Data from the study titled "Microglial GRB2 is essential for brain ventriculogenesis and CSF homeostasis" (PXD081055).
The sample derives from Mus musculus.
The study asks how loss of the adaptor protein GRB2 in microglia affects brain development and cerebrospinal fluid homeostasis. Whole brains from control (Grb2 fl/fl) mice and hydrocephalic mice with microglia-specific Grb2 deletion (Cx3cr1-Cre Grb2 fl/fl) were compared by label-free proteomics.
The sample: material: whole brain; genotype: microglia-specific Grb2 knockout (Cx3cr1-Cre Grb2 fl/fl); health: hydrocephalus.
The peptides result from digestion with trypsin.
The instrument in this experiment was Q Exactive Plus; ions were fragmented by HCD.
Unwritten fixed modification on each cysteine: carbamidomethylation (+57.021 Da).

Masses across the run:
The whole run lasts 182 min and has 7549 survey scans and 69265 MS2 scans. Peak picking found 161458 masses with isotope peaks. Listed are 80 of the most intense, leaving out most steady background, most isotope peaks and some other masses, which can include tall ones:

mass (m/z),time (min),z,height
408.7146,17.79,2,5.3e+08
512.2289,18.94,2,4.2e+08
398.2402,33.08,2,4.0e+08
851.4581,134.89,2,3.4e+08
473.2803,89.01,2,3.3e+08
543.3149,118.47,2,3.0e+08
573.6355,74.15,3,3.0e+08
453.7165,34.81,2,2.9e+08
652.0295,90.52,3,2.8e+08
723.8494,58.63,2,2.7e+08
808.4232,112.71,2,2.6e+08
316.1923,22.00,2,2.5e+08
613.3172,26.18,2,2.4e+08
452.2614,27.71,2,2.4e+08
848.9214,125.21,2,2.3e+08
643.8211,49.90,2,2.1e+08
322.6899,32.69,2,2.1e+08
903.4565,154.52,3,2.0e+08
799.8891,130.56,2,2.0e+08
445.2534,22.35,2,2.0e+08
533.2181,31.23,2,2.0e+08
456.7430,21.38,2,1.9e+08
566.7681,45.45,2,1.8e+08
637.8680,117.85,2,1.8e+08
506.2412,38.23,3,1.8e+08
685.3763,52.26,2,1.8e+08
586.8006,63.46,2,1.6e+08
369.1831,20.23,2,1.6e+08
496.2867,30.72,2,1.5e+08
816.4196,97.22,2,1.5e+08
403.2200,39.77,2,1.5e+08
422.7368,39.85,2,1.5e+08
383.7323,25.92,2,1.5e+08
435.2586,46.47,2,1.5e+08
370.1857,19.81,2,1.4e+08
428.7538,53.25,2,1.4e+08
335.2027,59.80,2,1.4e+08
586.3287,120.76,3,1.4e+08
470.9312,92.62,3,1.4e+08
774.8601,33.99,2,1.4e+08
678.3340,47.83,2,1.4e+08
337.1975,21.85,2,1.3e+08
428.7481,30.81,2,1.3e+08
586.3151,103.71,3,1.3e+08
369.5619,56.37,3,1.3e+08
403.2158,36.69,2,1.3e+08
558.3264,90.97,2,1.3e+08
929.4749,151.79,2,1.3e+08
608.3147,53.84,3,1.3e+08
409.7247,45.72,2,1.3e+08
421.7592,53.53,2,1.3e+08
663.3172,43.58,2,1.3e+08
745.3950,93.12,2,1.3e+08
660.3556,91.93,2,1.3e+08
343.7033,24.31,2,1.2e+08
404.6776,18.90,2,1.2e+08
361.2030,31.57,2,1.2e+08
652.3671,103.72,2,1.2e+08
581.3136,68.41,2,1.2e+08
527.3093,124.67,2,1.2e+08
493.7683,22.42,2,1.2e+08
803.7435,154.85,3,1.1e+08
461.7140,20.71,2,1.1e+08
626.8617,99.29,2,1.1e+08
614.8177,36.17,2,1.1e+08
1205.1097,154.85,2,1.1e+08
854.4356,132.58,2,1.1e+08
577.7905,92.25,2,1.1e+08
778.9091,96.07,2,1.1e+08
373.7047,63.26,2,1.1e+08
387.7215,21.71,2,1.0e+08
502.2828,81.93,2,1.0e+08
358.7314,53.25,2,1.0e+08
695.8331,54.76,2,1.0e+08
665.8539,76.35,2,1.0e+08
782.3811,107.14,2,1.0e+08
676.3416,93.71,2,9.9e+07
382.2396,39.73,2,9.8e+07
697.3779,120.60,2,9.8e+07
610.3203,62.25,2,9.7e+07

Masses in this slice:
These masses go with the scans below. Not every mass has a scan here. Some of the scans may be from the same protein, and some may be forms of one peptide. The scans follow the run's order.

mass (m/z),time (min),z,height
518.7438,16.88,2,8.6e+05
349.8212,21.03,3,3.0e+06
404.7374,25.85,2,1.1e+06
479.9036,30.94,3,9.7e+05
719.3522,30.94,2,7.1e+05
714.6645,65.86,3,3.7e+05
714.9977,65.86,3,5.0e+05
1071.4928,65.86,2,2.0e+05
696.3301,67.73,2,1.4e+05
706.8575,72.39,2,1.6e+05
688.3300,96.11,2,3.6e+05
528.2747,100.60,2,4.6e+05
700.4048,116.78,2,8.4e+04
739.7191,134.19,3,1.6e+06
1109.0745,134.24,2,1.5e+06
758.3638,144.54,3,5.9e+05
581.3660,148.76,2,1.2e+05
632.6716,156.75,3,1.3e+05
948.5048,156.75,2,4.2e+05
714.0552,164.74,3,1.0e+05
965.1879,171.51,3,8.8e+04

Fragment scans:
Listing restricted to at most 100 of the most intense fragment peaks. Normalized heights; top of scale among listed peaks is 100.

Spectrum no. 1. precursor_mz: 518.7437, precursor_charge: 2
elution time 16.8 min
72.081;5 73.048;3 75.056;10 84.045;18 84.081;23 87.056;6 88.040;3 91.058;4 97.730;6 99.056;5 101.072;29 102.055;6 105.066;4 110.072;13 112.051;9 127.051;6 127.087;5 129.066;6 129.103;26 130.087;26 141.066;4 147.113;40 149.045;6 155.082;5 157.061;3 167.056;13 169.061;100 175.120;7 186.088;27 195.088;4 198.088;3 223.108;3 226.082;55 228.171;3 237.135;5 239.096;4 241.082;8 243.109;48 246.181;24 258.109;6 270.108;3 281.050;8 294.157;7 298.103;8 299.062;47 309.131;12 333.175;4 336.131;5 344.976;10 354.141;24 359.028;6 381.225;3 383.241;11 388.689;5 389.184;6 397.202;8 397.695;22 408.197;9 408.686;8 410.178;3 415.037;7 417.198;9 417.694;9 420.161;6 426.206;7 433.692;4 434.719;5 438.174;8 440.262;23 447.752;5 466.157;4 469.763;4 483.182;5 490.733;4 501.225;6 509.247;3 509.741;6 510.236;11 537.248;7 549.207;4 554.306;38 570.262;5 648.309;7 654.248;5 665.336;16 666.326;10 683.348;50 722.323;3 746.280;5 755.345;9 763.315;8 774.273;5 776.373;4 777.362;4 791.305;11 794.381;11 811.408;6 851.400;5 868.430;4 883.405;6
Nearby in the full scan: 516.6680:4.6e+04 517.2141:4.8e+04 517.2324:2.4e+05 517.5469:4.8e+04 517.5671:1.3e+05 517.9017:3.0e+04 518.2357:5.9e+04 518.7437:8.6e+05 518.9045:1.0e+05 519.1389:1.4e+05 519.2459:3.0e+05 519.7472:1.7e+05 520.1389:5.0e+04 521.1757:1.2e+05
What it could be:
1. ANGQ(-nh3)ENGHVK (0.35)
2. AN(-nh3)GQENGHVK (0.35)
The site of the modification is ambiguous.
Marked peaks under the best match: 72.081 is imm(V); 84.045 is imm(E-18); 84.081 is imm(K-17); 87.056 is imm(N); 102.055 is imm(E); 110.072 is imm(H); 129.103 is y1-18; 130.087 is y1-17; 147.113 is y1; 169.061 is b2-17; 186.088 is b2; 195.088 is int GH; 226.082 is b3-17; 228.171 is y2-18; 237.135 is int HV; 241.082 is int Q(-nh3)E; 243.109 is b3; 246.181 is y2; 294.157 is int GHV; 298.103 is int GQ(-nh3)E; 309.131 is int NGH; 333.175 is y6-18^2+; 336.131 is b4-18; 354.141 is b4; 383.241 is y3; 388.689 is y7-18^2+; 389.184 is y7-17^2+; 397.695 is y7^2+; 408.197 is int NGHV; 417.198 is y8-18^2+; 417.694 is y8-17^2+; 426.206 is y8^2+; 438.174 is int ENGH; 440.262 is y4; 466.157 is b5-17; 483.182 is b5; 509.741 is precursor-18^2+; 510.236 is precursor-17^2+; 554.306 is y5; 654.248 is b7; 665.336 is y6-18; 666.326 is y6-17; 683.348 is y6; 763.315 is a8; 776.373 is y7-18; 791.305 is b8; 794.381 is y7; 851.400 is y8

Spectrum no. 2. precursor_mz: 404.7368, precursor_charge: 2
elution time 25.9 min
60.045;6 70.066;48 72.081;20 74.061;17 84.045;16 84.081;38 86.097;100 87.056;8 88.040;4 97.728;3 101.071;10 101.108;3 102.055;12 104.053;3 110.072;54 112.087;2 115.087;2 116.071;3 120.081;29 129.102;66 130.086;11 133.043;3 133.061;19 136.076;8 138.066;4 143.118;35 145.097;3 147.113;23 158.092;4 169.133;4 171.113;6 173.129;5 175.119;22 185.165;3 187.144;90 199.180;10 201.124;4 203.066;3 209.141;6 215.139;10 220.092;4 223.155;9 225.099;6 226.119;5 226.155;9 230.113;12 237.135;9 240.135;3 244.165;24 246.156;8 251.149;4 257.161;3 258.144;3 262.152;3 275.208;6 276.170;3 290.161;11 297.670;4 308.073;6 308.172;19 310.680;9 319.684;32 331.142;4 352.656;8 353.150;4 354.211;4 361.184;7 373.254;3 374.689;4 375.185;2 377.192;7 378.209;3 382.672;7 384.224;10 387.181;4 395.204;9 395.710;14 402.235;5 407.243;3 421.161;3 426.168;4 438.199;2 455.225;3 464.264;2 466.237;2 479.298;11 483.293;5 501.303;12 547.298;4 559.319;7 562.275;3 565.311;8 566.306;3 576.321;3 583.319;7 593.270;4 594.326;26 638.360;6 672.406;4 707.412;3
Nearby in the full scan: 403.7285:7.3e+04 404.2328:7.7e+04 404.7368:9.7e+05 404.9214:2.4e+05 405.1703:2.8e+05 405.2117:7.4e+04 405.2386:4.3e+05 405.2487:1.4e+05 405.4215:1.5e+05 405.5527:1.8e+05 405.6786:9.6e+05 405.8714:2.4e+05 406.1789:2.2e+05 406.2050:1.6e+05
What it could be:
1. GLHVGTPK (0.99)
Marked peaks: 70.066 is imm(P); 72.081 is imm(V); 74.061 is imm(T); 84.081 is imm(K-17); 86.097 is imm(L/I); 101.108 is imm(K); 110.072 is imm(H); 129.102 is y1-18; 130.086 is y1-17; 143.118 is a2; 147.113 is y1; 171.113 is b2; 226.155 is y2-18; 240.135 is int VGT-18; 244.165 is y2; 258.144 is int VGT; 290.161 is b3-18; 308.172 is b3; 310.680 is y6-18^2+; 319.684 is y6^2+; 384.224 is y4-18; 395.204 is int HVGT; 402.235 is y4; 407.243 is b4; 464.264 is b5; 483.293 is y5-18; 501.303 is y5; 547.298 is b6-18; 565.311 is b6; 638.360 is y6

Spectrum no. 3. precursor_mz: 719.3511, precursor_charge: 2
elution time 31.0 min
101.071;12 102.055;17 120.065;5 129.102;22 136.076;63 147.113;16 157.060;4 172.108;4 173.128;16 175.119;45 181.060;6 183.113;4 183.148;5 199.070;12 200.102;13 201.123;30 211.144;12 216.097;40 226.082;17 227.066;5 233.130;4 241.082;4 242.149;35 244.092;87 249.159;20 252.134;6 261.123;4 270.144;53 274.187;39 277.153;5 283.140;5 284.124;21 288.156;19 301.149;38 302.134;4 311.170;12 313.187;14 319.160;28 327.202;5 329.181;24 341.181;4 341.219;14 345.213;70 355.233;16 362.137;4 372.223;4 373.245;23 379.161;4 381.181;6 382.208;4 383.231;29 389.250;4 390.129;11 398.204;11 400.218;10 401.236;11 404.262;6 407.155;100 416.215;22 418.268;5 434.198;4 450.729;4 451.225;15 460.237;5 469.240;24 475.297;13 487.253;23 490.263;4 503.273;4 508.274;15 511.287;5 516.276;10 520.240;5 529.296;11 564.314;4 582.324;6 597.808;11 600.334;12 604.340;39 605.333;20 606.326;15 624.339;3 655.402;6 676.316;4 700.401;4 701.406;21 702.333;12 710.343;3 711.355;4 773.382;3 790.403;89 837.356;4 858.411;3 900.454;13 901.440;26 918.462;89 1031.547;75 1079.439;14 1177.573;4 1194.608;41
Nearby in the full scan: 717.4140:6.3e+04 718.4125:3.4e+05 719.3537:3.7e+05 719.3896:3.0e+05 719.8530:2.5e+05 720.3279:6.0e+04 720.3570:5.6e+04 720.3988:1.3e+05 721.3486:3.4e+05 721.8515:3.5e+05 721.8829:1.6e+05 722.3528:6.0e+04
What it could be:
1. NEYLQADEATKR (0.99)
Marked peaks: 101.071 is imm(Q); 102.055 is imm(E); 136.076 is imm(Y); 172.108 is int QA-28; 175.119 is y1; 200.102 is int QA; 216.097 is a2; 226.082 is b2-18; 227.066 is b2-17; 242.149 is int LQ; 244.092 is b2; 249.159 is int YL-28; 277.153 is int YL; 284.124 is int EAT-18; 302.134 is int EAT; 313.187 is int LQA; 379.161 is a3; 390.129 is b3-17; 404.262 is y3; 407.155 is b3; 450.729 is y8-18^2+; 451.225 is y8-17^2+; 475.297 is y4; 516.276 is y9^2+; 520.240 is b4; 597.808 is y10^2+; 604.340 is y5; 702.333 is y6-17; 710.343 is precursor-18^2+; 773.382 is y7-17; 790.403 is y7; 900.454 is y8-18; 901.440 is y8-17; 918.462 is y8; 1031.547 is y9; 1177.573 is y10-17; 1194.608 is y10

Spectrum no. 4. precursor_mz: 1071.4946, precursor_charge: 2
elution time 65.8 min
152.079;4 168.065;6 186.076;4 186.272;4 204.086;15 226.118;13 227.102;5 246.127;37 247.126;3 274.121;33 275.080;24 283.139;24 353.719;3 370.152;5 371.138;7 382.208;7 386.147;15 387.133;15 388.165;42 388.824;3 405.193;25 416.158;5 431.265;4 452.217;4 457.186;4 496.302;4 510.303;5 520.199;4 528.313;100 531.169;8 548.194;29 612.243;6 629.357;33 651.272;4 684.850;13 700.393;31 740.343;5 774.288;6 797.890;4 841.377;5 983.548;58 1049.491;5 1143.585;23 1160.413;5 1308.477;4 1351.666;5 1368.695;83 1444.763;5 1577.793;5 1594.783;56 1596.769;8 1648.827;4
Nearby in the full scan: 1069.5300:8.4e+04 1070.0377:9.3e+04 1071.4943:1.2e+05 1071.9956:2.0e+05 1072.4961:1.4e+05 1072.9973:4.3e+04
What it could be:
1. CLNCPEPQCPSVATPGQVK (0.99)
Marked peaks: 226.118 is int PQ; 227.102 is int PE; 246.127 is a2; 274.121 is b2; 275.080 is int NC; 283.139 is int PGQ; 370.152 is b3-18; 371.138 is b3-17; 382.208 is int PGQV; 386.147 is int PQC; 387.133 is int CPE; 388.165 is b3; 431.265 is y4; 520.199 is a4; 528.313 is y5; 531.169 is b4-17; 548.194 is b4; 612.243 is int PEPQC; 629.357 is y6; 684.850 is y13^2+; 700.393 is y7; 774.288 is b6; 797.890 is y15^2+; 983.548 is y10; 1143.585 is y11; 1351.666 is y13-17; 1368.695 is y13; 1594.783 is y15

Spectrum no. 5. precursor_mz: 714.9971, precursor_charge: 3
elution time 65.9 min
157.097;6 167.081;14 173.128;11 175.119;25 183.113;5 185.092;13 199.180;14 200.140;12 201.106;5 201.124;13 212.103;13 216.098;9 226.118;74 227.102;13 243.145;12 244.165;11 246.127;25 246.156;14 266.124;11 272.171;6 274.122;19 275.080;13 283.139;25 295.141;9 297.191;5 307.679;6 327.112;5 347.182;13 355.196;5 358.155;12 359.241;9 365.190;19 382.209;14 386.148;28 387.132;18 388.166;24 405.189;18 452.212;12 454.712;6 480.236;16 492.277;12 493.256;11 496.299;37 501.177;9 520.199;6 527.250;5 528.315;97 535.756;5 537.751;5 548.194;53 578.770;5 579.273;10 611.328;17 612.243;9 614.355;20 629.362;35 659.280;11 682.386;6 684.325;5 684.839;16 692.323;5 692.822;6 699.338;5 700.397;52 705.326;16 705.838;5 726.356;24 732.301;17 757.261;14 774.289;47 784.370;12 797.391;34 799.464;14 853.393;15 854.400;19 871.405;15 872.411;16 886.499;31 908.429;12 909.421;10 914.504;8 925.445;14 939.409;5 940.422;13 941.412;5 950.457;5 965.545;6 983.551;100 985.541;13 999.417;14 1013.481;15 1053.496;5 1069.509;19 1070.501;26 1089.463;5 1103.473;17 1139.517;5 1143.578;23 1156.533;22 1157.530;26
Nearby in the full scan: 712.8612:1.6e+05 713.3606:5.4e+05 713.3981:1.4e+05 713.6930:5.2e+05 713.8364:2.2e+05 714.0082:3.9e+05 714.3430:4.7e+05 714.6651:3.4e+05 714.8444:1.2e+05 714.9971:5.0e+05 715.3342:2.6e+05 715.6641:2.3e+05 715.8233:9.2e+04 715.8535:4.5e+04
What it could be:
1. CLNCPEPQCPSVATPGQVK picked at isotope +1 (0.99)
Marked peaks: 246.127 is a2; 274.122 is b2; 283.139 is int PGQ; 355.196 is int PSVA; 382.209 is int PGQV; 386.148 is int PQC; 387.132 is int CPE; 388.166 is b3; 452.212 is int PEPQ; 492.277 is y10^2+; 501.177 is int NCPE; 520.199 is a4; 528.315 is y5; 548.194 is b4; 612.243 is int PEPQC; 629.362 is y6; 682.386 is y7-18; 700.397 is y7; 757.261 is b6-17; 774.289 is b6; 799.464 is y8; 886.499 is y9; 965.545 is y10-18; 983.551 is y10; 1143.578 is y11

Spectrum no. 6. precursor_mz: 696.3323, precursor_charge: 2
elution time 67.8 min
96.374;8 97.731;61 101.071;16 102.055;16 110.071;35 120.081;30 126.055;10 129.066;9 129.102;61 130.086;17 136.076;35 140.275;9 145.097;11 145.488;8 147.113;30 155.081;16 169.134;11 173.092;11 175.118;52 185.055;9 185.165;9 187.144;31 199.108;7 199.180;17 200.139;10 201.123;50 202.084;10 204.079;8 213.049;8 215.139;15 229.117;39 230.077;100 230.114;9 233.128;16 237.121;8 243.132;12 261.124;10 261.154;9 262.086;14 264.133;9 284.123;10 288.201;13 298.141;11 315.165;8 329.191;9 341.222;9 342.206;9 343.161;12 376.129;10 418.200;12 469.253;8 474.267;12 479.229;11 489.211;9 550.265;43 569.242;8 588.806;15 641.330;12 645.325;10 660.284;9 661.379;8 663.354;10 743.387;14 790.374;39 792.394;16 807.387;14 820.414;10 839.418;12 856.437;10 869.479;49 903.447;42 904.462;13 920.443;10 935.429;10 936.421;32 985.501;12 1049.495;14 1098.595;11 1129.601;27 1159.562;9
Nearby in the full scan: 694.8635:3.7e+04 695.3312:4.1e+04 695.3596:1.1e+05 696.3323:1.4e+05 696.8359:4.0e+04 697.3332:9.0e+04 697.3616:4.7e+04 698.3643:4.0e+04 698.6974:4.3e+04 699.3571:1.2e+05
What it could be:
1. DNLEQEIAAM(ox)NK (0.90)
Marked peaks: 101.071 is imm(Q); 102.055 is imm(E); 129.102 is y1-18; 130.086 is y1-17; 147.113 is y1; 202.084 is a2; 213.049 is b2-17; 230.077 is b2; 261.154 is y2; 315.165 is a3; 343.161 is b3; 479.229 is y4; 550.265 is y5; 663.354 is y6; 792.394 is y7; 920.443 is y8; 985.501 is y9-64; 1049.495 is y9

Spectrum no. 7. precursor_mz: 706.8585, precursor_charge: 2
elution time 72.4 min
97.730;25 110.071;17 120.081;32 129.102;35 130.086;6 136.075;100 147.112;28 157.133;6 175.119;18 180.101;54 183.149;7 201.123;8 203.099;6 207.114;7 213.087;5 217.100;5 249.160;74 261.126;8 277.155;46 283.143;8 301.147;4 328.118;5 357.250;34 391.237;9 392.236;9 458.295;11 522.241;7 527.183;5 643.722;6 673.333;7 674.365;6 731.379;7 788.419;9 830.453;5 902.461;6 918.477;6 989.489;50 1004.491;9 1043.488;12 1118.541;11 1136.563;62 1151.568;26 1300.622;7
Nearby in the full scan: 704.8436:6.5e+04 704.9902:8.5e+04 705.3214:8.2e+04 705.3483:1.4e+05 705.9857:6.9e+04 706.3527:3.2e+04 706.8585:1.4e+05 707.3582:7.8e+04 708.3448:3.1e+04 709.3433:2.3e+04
What it could be:
1. IYFSNNSETPIK (0.99)
Marked peaks: 120.081 is imm(F); 129.102 is y1-18; 130.086 is y1-17; 136.075 is imm(Y); 147.112 is y1; 249.160 is a2; 277.155 is b2; 357.250 is y3; 458.295 is y4; 674.365 is y6; 788.419 is y7; 902.461 is y8; 989.489 is y9; 1118.541 is y10-18; 1136.563 is y10

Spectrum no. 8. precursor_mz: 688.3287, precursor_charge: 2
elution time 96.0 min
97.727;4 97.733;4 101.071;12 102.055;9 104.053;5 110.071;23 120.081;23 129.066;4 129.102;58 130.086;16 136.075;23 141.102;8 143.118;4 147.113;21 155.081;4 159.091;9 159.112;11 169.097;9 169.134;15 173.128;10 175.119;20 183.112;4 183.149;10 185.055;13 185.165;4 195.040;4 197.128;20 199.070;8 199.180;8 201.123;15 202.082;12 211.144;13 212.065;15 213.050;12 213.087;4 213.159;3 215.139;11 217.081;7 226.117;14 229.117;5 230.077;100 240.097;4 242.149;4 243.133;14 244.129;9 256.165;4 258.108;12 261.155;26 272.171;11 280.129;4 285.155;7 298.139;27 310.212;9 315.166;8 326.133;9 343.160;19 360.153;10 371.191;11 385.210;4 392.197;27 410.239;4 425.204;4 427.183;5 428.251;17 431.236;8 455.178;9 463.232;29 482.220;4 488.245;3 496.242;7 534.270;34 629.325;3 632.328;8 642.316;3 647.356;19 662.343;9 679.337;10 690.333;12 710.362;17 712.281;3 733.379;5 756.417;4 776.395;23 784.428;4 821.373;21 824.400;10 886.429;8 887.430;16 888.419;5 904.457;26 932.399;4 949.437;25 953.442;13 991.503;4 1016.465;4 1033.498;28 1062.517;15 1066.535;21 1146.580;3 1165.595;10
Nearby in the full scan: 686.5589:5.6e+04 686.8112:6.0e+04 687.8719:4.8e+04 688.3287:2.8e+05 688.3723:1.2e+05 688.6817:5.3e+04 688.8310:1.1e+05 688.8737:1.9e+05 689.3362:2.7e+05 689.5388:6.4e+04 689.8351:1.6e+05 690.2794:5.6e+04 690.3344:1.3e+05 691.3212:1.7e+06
Against scan 6, the neutral mass is about 16.01 Da lighter. Recurring here: that scan's b2, b3, y1 and y2. Moved by the same mass: that scan's y4 to 463.232, y5 to 534.270, y6 to 647.356, y7 to 776.395, y9 to 1033.498.
What it could be:
1. DNLEQEIAAMNK (0.99)
Marked peaks: 101.071 is imm(Q); 102.055 is imm(E); 104.053 is imm(M); 129.102 is y1-18; 130.086 is y1-17; 147.113 is y1; 202.082 is a2; 212.065 is b2-18; 213.050 is b2-17; 230.077 is b2; 244.129 is y2-17; 256.165 is int IAA; 261.155 is y2; 315.166 is a3; 326.133 is b3-17; 343.160 is b3; 371.191 is int LEQ; 385.210 is int EIAA; 392.197 is y3; 455.178 is b4-17; 463.232 is y4; 534.270 is y5; 647.356 is y6; 712.281 is b6-17; 776.395 is y7; 887.430 is y8-17; 904.457 is y8; 1016.465 is y9-17; 1033.498 is y9; 1146.580 is y10
Probably co-isolated: IPVIENPQYFR (2+, m/z 688.37): 175.119 is y1; 211.144 is b2; 310.212 is b3; 710.362 is y5; 824.400 is y6; 953.442 is y7; 1066.535 is y8; 1165.595 is y9

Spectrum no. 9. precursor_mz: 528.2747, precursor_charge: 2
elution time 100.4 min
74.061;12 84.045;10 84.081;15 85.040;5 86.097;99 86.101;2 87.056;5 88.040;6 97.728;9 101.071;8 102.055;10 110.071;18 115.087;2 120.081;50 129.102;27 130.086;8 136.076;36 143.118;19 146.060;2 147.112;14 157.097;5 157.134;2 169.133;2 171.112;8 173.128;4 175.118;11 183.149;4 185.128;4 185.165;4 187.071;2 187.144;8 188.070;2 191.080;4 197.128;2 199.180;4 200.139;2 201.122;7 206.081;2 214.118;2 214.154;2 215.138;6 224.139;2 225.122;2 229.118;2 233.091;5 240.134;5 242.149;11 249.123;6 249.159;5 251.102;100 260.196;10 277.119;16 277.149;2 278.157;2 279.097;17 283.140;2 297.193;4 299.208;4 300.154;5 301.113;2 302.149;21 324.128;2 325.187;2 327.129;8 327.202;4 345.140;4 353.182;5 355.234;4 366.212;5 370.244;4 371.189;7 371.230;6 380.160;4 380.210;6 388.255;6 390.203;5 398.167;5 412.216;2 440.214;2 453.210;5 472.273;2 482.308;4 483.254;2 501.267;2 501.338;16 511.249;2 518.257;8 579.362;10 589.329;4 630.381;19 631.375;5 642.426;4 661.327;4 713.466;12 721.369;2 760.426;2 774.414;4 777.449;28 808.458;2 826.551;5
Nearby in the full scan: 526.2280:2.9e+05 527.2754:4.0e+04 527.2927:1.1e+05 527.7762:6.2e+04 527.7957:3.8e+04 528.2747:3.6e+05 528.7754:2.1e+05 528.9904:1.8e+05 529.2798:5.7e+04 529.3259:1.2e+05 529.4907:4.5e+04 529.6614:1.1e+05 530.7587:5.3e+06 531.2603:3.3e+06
What it could be:
1. DYFEIQIK (0.99)
Marked peaks: 84.045 is imm(E-18); 84.081 is imm(K-17); 86.097 is imm(L/I); 88.040 is a1; 101.071 is imm(Q); 102.055 is imm(E); 120.081 is imm(F); 129.102 is y1-18; 130.086 is y1-17; 136.076 is imm(Y); 147.112 is y1; 214.154 is int IQ-28; 242.149 is int IQ; 249.123 is int FE-28; 251.102 is a2; 260.196 is y2; 277.119 is int FE; 279.097 is b2; 353.182 is int EIQ-18; 355.234 is int IQI; 370.244 is y3-18; 371.189 is int EIQ; 371.230 is y3-17; 388.255 is y3; 390.203 is int FEI; 398.167 is a3; 501.338 is y4; 518.257 is int FEIQ; 630.381 is y5; 760.426 is y6-17; 777.449 is y6

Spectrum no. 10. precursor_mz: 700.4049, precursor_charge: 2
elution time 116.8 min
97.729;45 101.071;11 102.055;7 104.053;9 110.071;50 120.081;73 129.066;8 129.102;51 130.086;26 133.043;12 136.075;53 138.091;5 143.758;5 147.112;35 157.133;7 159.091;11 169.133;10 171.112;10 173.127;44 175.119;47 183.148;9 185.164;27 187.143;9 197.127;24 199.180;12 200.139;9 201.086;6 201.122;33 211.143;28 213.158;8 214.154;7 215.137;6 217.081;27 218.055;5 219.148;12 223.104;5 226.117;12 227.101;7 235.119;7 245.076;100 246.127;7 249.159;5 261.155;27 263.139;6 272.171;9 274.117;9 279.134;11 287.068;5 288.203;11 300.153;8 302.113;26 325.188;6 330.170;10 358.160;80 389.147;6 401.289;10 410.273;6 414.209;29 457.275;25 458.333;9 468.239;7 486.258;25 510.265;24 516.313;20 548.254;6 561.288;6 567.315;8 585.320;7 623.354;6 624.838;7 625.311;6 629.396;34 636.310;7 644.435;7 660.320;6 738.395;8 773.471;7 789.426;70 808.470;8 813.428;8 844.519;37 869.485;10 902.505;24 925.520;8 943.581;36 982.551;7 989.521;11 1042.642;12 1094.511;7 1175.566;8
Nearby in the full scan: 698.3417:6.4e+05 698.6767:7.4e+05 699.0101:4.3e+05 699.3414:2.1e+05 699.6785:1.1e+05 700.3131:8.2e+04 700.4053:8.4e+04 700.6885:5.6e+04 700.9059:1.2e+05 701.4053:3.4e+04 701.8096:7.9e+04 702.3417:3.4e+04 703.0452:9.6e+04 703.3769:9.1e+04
What it could be:
1. DEIVVAESVVVIK (0.50)
2. DELVVAESVVVIK (0.50)
These differ only by I and L, which have the same mass.
Marked peaks under the best match: 102.055 is imm(E); 129.102 is y1-18; 130.086 is y1-17; 147.112 is y1; 217.081 is a2; 245.076 is b2; 300.153 is int VAE; 358.160 is b3; 458.333 is y4; 644.435 is y6; 773.471 is y7; 844.519 is y8; 943.581 is y9; 1042.642 is y10

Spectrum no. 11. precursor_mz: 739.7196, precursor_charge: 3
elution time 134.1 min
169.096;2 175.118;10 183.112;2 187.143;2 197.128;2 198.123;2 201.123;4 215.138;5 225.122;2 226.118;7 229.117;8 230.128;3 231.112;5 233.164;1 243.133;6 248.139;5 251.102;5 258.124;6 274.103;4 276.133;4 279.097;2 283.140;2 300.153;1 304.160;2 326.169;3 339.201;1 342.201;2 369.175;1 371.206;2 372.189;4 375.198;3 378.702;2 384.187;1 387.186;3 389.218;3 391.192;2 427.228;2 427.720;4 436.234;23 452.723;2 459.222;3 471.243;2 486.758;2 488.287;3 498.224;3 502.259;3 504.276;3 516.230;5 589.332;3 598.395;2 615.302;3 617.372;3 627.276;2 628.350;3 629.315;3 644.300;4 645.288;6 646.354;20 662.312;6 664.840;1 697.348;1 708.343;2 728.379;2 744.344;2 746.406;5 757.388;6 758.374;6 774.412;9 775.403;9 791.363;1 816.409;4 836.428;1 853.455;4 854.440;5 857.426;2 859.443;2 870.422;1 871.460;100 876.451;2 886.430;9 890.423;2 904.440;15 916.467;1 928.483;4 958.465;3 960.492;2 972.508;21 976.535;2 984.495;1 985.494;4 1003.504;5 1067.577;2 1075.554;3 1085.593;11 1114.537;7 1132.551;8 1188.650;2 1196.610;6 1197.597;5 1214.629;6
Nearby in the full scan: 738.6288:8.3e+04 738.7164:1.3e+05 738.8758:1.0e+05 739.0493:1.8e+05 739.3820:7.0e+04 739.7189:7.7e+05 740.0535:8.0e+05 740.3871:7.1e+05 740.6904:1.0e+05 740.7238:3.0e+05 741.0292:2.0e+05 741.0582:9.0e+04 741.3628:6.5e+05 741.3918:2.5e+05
What it could be:
1. QFLSGELEVELTPQGTLAER (0.99)
Marked peaks: 175.118 is y1; 183.112 is int LS-18; 187.143 is int LT-28; 197.128 is int LT-18; 198.123 is int PQ-28; 201.123 is int LS; 215.138 is int LT; 225.122 is int EL-18; 226.118 is int PQ; 229.117 is int EV; 243.133 is int EL; 248.139 is a2; 258.124 is b2-18; 274.103 is int SGE; 276.133 is b2; 283.140 is int PQG; 300.153 is int GEL; 304.160 is y2; 342.201 is int LEV; 371.206 is b3-18; 372.189 is b3-17; 375.198 is y3; 378.702 is y7-18^2+; 384.187 is int TPQG; 387.186 is int LSGE; 389.218 is b3; 427.228 is y8-18^2+; 427.720 is y8-17^2+; 436.234 is y8^2+; 459.222 is b4-17; 471.243 is int ELEV; 486.758 is y9^2+; 488.287 is y4; 589.332 is y5; 644.300 is b6-18; 645.288 is b6-17; 646.354 is y6; 662.312 is b6; 757.388 is b7-18; 758.374 is b7-17; 774.412 is y7; 775.403 is b7; 853.455 is y8-18; 854.440 is y8-17; 871.460 is y8; 886.430 is b8-18; 904.440 is b8; 972.508 is y9; 985.494 is b9-18; 1003.504 is b9; 1067.577 is y10-18; 1085.593 is y10; 1114.537 is b10-18; 1132.551 is b10; 1197.597 is y11-17; 1214.629 is y11

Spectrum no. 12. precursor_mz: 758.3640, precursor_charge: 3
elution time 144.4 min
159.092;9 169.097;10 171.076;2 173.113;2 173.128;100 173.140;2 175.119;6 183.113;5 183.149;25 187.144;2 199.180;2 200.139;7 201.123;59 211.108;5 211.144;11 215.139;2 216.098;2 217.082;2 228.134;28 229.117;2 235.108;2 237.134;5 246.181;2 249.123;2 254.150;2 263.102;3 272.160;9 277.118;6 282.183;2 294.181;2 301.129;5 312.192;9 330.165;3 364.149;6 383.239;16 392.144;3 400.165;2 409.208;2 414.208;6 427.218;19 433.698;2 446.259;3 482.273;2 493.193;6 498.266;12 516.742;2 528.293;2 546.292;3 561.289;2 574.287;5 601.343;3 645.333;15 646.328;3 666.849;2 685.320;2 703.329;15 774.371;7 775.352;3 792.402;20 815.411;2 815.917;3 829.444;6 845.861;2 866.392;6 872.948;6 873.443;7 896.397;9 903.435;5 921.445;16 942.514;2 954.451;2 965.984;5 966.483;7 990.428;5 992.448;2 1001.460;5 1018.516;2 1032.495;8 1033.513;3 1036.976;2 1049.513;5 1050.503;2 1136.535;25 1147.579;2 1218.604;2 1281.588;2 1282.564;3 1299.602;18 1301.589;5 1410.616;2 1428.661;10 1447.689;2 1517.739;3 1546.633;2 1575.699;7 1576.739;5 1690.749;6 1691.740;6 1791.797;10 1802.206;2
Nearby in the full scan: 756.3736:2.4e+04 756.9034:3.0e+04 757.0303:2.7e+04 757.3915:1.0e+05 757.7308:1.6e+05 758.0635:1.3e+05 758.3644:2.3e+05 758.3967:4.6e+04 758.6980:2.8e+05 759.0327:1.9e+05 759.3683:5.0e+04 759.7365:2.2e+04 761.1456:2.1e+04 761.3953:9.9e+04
What it could be:
1. SIAPITDFEYSQEFFDHVK (0.99)
Marked peaks: 169.097 is int AP; 173.128 is a2; 183.113 is b2-18; 183.149 is int PI-28; 187.144 is int IT-28; 201.123 is b2; 211.144 is int PI; 215.139 is int IT; 216.098 is int SQ; 217.082 is int TD; 235.108 is int DF-28; 237.134 is int HV; 246.181 is y2; 249.123 is int FE-28; 254.150 is b3-18; 263.102 is int DF; 272.160 is b3; 277.118 is int FE; 282.183 is int IAP; 294.181 is int PIT-18; 312.192 is int PIT; 330.165 is int ITD; 364.149 is int TDF; 383.239 is y3; 392.144 is int DFE; 427.218 is int PITD; 493.193 is int TDFE; 498.266 is y4; 516.742 is y8-17^2+; 574.287 is int PITDF; 645.333 is y5; 703.329 is int PITDFE; 792.402 is y6; 845.861 is y13^2+; 896.397 is y14^2+; 903.435 is y7-18; 921.445 is y7; 992.448 is y16-18^2+; 1001.460 is y16^2+; 1036.976 is y17^2+; 1049.513 is y8; 1136.535 is y9; 1281.588 is y10-18; 1282.564 is y10-17; 1299.602 is y10; 1410.616 is y11-18; 1428.661 is y11; 1575.699 is y12; 1690.749 is y13; 1691.740 is y13 M+1; 1791.797 is y14

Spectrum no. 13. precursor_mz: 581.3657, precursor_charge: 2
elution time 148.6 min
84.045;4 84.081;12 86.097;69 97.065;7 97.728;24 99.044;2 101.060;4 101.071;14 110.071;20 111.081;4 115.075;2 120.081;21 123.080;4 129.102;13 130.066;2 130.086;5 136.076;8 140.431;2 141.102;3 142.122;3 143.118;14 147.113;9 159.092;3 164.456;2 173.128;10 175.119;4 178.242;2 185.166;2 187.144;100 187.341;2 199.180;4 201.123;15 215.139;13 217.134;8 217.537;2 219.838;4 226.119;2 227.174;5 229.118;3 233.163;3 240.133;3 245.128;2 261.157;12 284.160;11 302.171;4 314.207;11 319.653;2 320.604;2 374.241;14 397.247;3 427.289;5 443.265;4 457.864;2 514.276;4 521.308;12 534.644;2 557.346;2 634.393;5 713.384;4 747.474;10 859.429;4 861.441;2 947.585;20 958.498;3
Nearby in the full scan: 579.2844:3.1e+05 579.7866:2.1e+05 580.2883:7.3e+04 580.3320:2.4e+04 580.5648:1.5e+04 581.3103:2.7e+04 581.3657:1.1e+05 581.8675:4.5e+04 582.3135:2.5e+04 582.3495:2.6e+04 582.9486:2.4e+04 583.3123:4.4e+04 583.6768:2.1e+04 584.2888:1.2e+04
What it could be:
1. TISIILFLNK (0.99)
Marked peaks: 84.081 is imm(K-17); 86.097 is imm(L/I); 120.081 is imm(F); 129.102 is y1-18; 130.086 is y1-17; 147.113 is y1; 173.128 is int IS-28; 187.144 is a2; 199.180 is int II-28; 201.123 is int IS; 215.139 is b2; 227.174 is int II; 261.157 is y2; 284.160 is b3-18; 302.171 is b3; 314.207 is int ISI; 374.241 is y3; 397.247 is b4-18; 427.289 is int ISII; 521.308 is y4; 634.393 is y5; 747.474 is y6; 947.585 is y8

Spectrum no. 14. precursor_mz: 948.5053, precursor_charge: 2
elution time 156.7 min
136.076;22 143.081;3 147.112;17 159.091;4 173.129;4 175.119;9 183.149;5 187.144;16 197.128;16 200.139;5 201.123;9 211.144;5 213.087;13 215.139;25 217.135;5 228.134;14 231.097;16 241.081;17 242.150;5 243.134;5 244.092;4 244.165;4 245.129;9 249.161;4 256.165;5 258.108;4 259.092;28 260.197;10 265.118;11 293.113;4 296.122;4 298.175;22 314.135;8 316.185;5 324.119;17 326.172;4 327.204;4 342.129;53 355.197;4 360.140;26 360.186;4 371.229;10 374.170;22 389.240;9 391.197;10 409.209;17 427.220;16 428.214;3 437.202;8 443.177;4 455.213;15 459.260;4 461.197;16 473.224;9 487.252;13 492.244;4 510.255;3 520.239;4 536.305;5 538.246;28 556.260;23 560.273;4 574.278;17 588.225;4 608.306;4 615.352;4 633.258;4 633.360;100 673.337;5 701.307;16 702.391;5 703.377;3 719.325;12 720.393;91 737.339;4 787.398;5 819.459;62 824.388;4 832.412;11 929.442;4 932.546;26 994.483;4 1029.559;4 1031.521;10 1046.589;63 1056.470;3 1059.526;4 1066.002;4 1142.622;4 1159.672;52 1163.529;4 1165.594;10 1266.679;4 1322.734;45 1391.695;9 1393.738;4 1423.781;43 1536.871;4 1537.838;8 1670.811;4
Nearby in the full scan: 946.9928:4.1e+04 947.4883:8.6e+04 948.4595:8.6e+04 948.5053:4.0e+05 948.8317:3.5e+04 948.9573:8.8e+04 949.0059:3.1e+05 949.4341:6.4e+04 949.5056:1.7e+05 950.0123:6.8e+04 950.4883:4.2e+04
What it could be:
1. EETLTYLNIVSPFELK (0.99)
Marked peaks: 136.076 is imm(Y); 147.112 is y1; 187.144 is int TL-28; 197.128 is int TL-18; 200.139 is int LN-28; 215.139 is int TL; 217.135 is int PF-28; 228.134 is int LN; 231.097 is a2; 241.081 is b2-18; 243.134 is int EL; 245.129 is int PF; 259.092 is b2; 260.197 is y2; 265.118 is int TY; 298.175 is int TLT-18; 316.185 is int TLT; 327.204 is int NIV; 342.129 is b3-18; 360.140 is b3; 371.229 is y3-18; 374.170 is int PFE; 389.240 is y3; 391.197 is int YLN; 455.213 is b4-18; 473.224 is b4; 487.252 is int PFEL; 492.244 is int TYLN; 536.305 is y4; 556.260 is b5-18; 574.278 is b5; 615.352 is y5-18; 633.360 is y5; 719.325 is b6-18; 720.393 is y6; 737.339 is b6; 819.459 is y7; 832.412 is b7-18; 932.546 is y8; 1029.559 is y9-17; 1046.589 is y9; 1059.526 is b9-18; 1159.672 is y10; 1322.734 is y11; 1423.781 is y12; 1536.871 is y13

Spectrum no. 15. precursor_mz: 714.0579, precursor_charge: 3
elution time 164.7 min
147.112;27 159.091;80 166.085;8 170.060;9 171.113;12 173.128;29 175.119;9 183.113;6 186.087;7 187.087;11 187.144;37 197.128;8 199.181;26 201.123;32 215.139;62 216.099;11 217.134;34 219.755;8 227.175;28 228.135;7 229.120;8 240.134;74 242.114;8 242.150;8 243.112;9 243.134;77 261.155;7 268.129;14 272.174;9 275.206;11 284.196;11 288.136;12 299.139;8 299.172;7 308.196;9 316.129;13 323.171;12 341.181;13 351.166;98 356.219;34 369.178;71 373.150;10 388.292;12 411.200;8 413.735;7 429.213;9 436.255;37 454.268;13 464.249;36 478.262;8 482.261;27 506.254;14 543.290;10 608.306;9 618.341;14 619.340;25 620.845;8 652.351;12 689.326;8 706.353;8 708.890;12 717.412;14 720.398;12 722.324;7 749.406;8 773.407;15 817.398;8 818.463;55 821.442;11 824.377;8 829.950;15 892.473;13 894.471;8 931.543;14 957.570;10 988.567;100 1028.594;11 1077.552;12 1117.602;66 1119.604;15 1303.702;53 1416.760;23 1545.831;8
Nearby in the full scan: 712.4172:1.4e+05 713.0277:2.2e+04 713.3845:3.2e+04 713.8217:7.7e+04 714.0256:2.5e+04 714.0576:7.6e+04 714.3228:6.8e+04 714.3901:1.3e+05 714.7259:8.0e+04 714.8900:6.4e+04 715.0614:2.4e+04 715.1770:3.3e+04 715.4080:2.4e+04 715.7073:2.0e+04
What it could be:
1. N(-nh3)GLTLIELWEGLTVDDIKK (0.70)
Marked peaks: 147.112 is y1; 159.091 is imm(W); 171.113 is int GL; 173.128 is int TV-28; 183.113 is int TV-18; 187.144 is int LT-28; 197.128 is int LT-18; 199.181 is int LI-28; 201.123 is int TV; 215.139 is int LT; 227.175 is int LI; 229.120 is int DI; 240.134 is a3; 243.134 is int IE; 268.129 is b3; 275.206 is y2; 288.136 is int WE-28; 316.129 is int WE; 341.181 is a4; 351.166 is b4-18; 356.219 is int LIE; 369.178 is b4; 373.150 is int WEG; 388.292 is y3; 411.200 is int ELW-18; 429.213 is int ELW; 454.268 is a5; 464.249 is b5-18; 482.261 is b5; 618.341 is y5; 652.351 is y11^2+; 708.890 is y12^2+; 717.412 is y6; 773.407 is y13^2+; 818.463 is y7; 821.442 is y14-17^2+; 829.950 is y14^2+; 931.543 is y8; 988.567 is y9; 1117.602 is y10; 1303.702 is y11; 1416.760 is y12; 1545.831 is y13

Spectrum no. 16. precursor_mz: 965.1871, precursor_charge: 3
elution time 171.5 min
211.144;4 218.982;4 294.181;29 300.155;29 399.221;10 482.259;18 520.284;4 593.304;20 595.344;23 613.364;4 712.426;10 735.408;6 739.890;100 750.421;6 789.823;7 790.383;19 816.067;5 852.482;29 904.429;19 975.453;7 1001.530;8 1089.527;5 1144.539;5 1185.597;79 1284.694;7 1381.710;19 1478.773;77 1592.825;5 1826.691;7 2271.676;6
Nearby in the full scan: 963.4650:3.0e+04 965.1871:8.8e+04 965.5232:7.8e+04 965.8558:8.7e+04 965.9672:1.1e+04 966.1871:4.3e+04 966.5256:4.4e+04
What it could be:
1. DAIVTIVSAMSTIIPPVPLANPENQFR (0.90)
Marked peaks: 211.144 is int IP; 294.181 is int PPV; 300.155 is b3; 399.221 is b4; 482.259 is b5-18; 593.304 is y10^2+; 595.344 is b6-18; 613.364 is b6; 712.426 is b7; 739.890 is y13^2+; 790.383 is y6; 852.482 is b9-18; 904.429 is y7; 975.453 is y8; 1001.530 is b10; 1185.597 is y10; 1381.710 is y12; 1478.773 is y13

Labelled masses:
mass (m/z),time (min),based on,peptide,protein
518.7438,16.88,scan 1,ANGQ(-nh3)ENGHVK (only a guess),"Marcks, if the peptide is right"
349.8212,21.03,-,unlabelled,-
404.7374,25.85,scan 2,GLHVGTPK,Ap3b2
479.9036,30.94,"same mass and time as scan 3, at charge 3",NEYLQADEATKR,Rnf14
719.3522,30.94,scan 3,NEYLQADEATKR,Rnf14
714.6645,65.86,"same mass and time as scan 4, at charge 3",CLNCPEPQCPSVATPGQVK,Rnf14
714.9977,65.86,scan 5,CLNCPEPQCPSVATPGQVK picked at isotope +1,Rnf14
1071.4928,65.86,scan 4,CLNCPEPQCPSVATPGQVK,Rnf14
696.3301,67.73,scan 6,DNLEQEIAAM(ox)NK,Mfn2
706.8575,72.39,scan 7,IYFSNNSETPIK,Ap3b2
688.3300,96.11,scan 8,DNLEQEIAAMNK,Mfn2
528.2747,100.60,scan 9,DYFEIQIK,Rnf14
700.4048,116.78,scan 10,DEIVVAESVVVIK (I or L uncertain),Ap3b2 (or a close relative)
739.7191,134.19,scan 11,QFLSGELEVELTPQGTLAER,Oxct1
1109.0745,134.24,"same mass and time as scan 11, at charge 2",QFLSGELEVELTPQGTLAER,Oxct1
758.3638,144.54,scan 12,SIAPITDFEYSQEFFDHVK,Gnal
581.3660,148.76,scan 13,TISIILFLNK,Gnal
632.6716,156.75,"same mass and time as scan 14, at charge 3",EETLTYLNIVSPFELK,Rnf14
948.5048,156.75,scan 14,EETLTYLNIVSPFELK,Rnf14
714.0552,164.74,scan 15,N(-nh3)GLTLIELWEGLTVDDIKK (uncertain),"Oxct1, if the peptide is right"
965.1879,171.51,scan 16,DAIVTIVSAMSTIIPPVPLANPENQFR,Gnal

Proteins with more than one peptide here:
- Scans 2, 7 and 10: 3 peptides of AP-3 complex subunit beta-2 (Ap3b2, Q9JME5). These scans cover residues 459-471 and 893-912 of its 1082 residues. 1 of the peptides could also come from a close relative.
- Scans 3, 4, 5, 9 and 14: 4 peptides of E3 ubiquitin-protein ligase RNF14 (Rnf14, Q9JI90). These scans cover residues 132-147, 250-257, 263-281 and 363-374 of its 485 residues.
- Scans 12, 13 and 16: 3 peptides of Guanine nucleotide-binding protein G(olf) subunit alpha (Gnal, Q8CGK7). These scans cover residues 88-114, 120-138 and 271-280 of its 381 residues.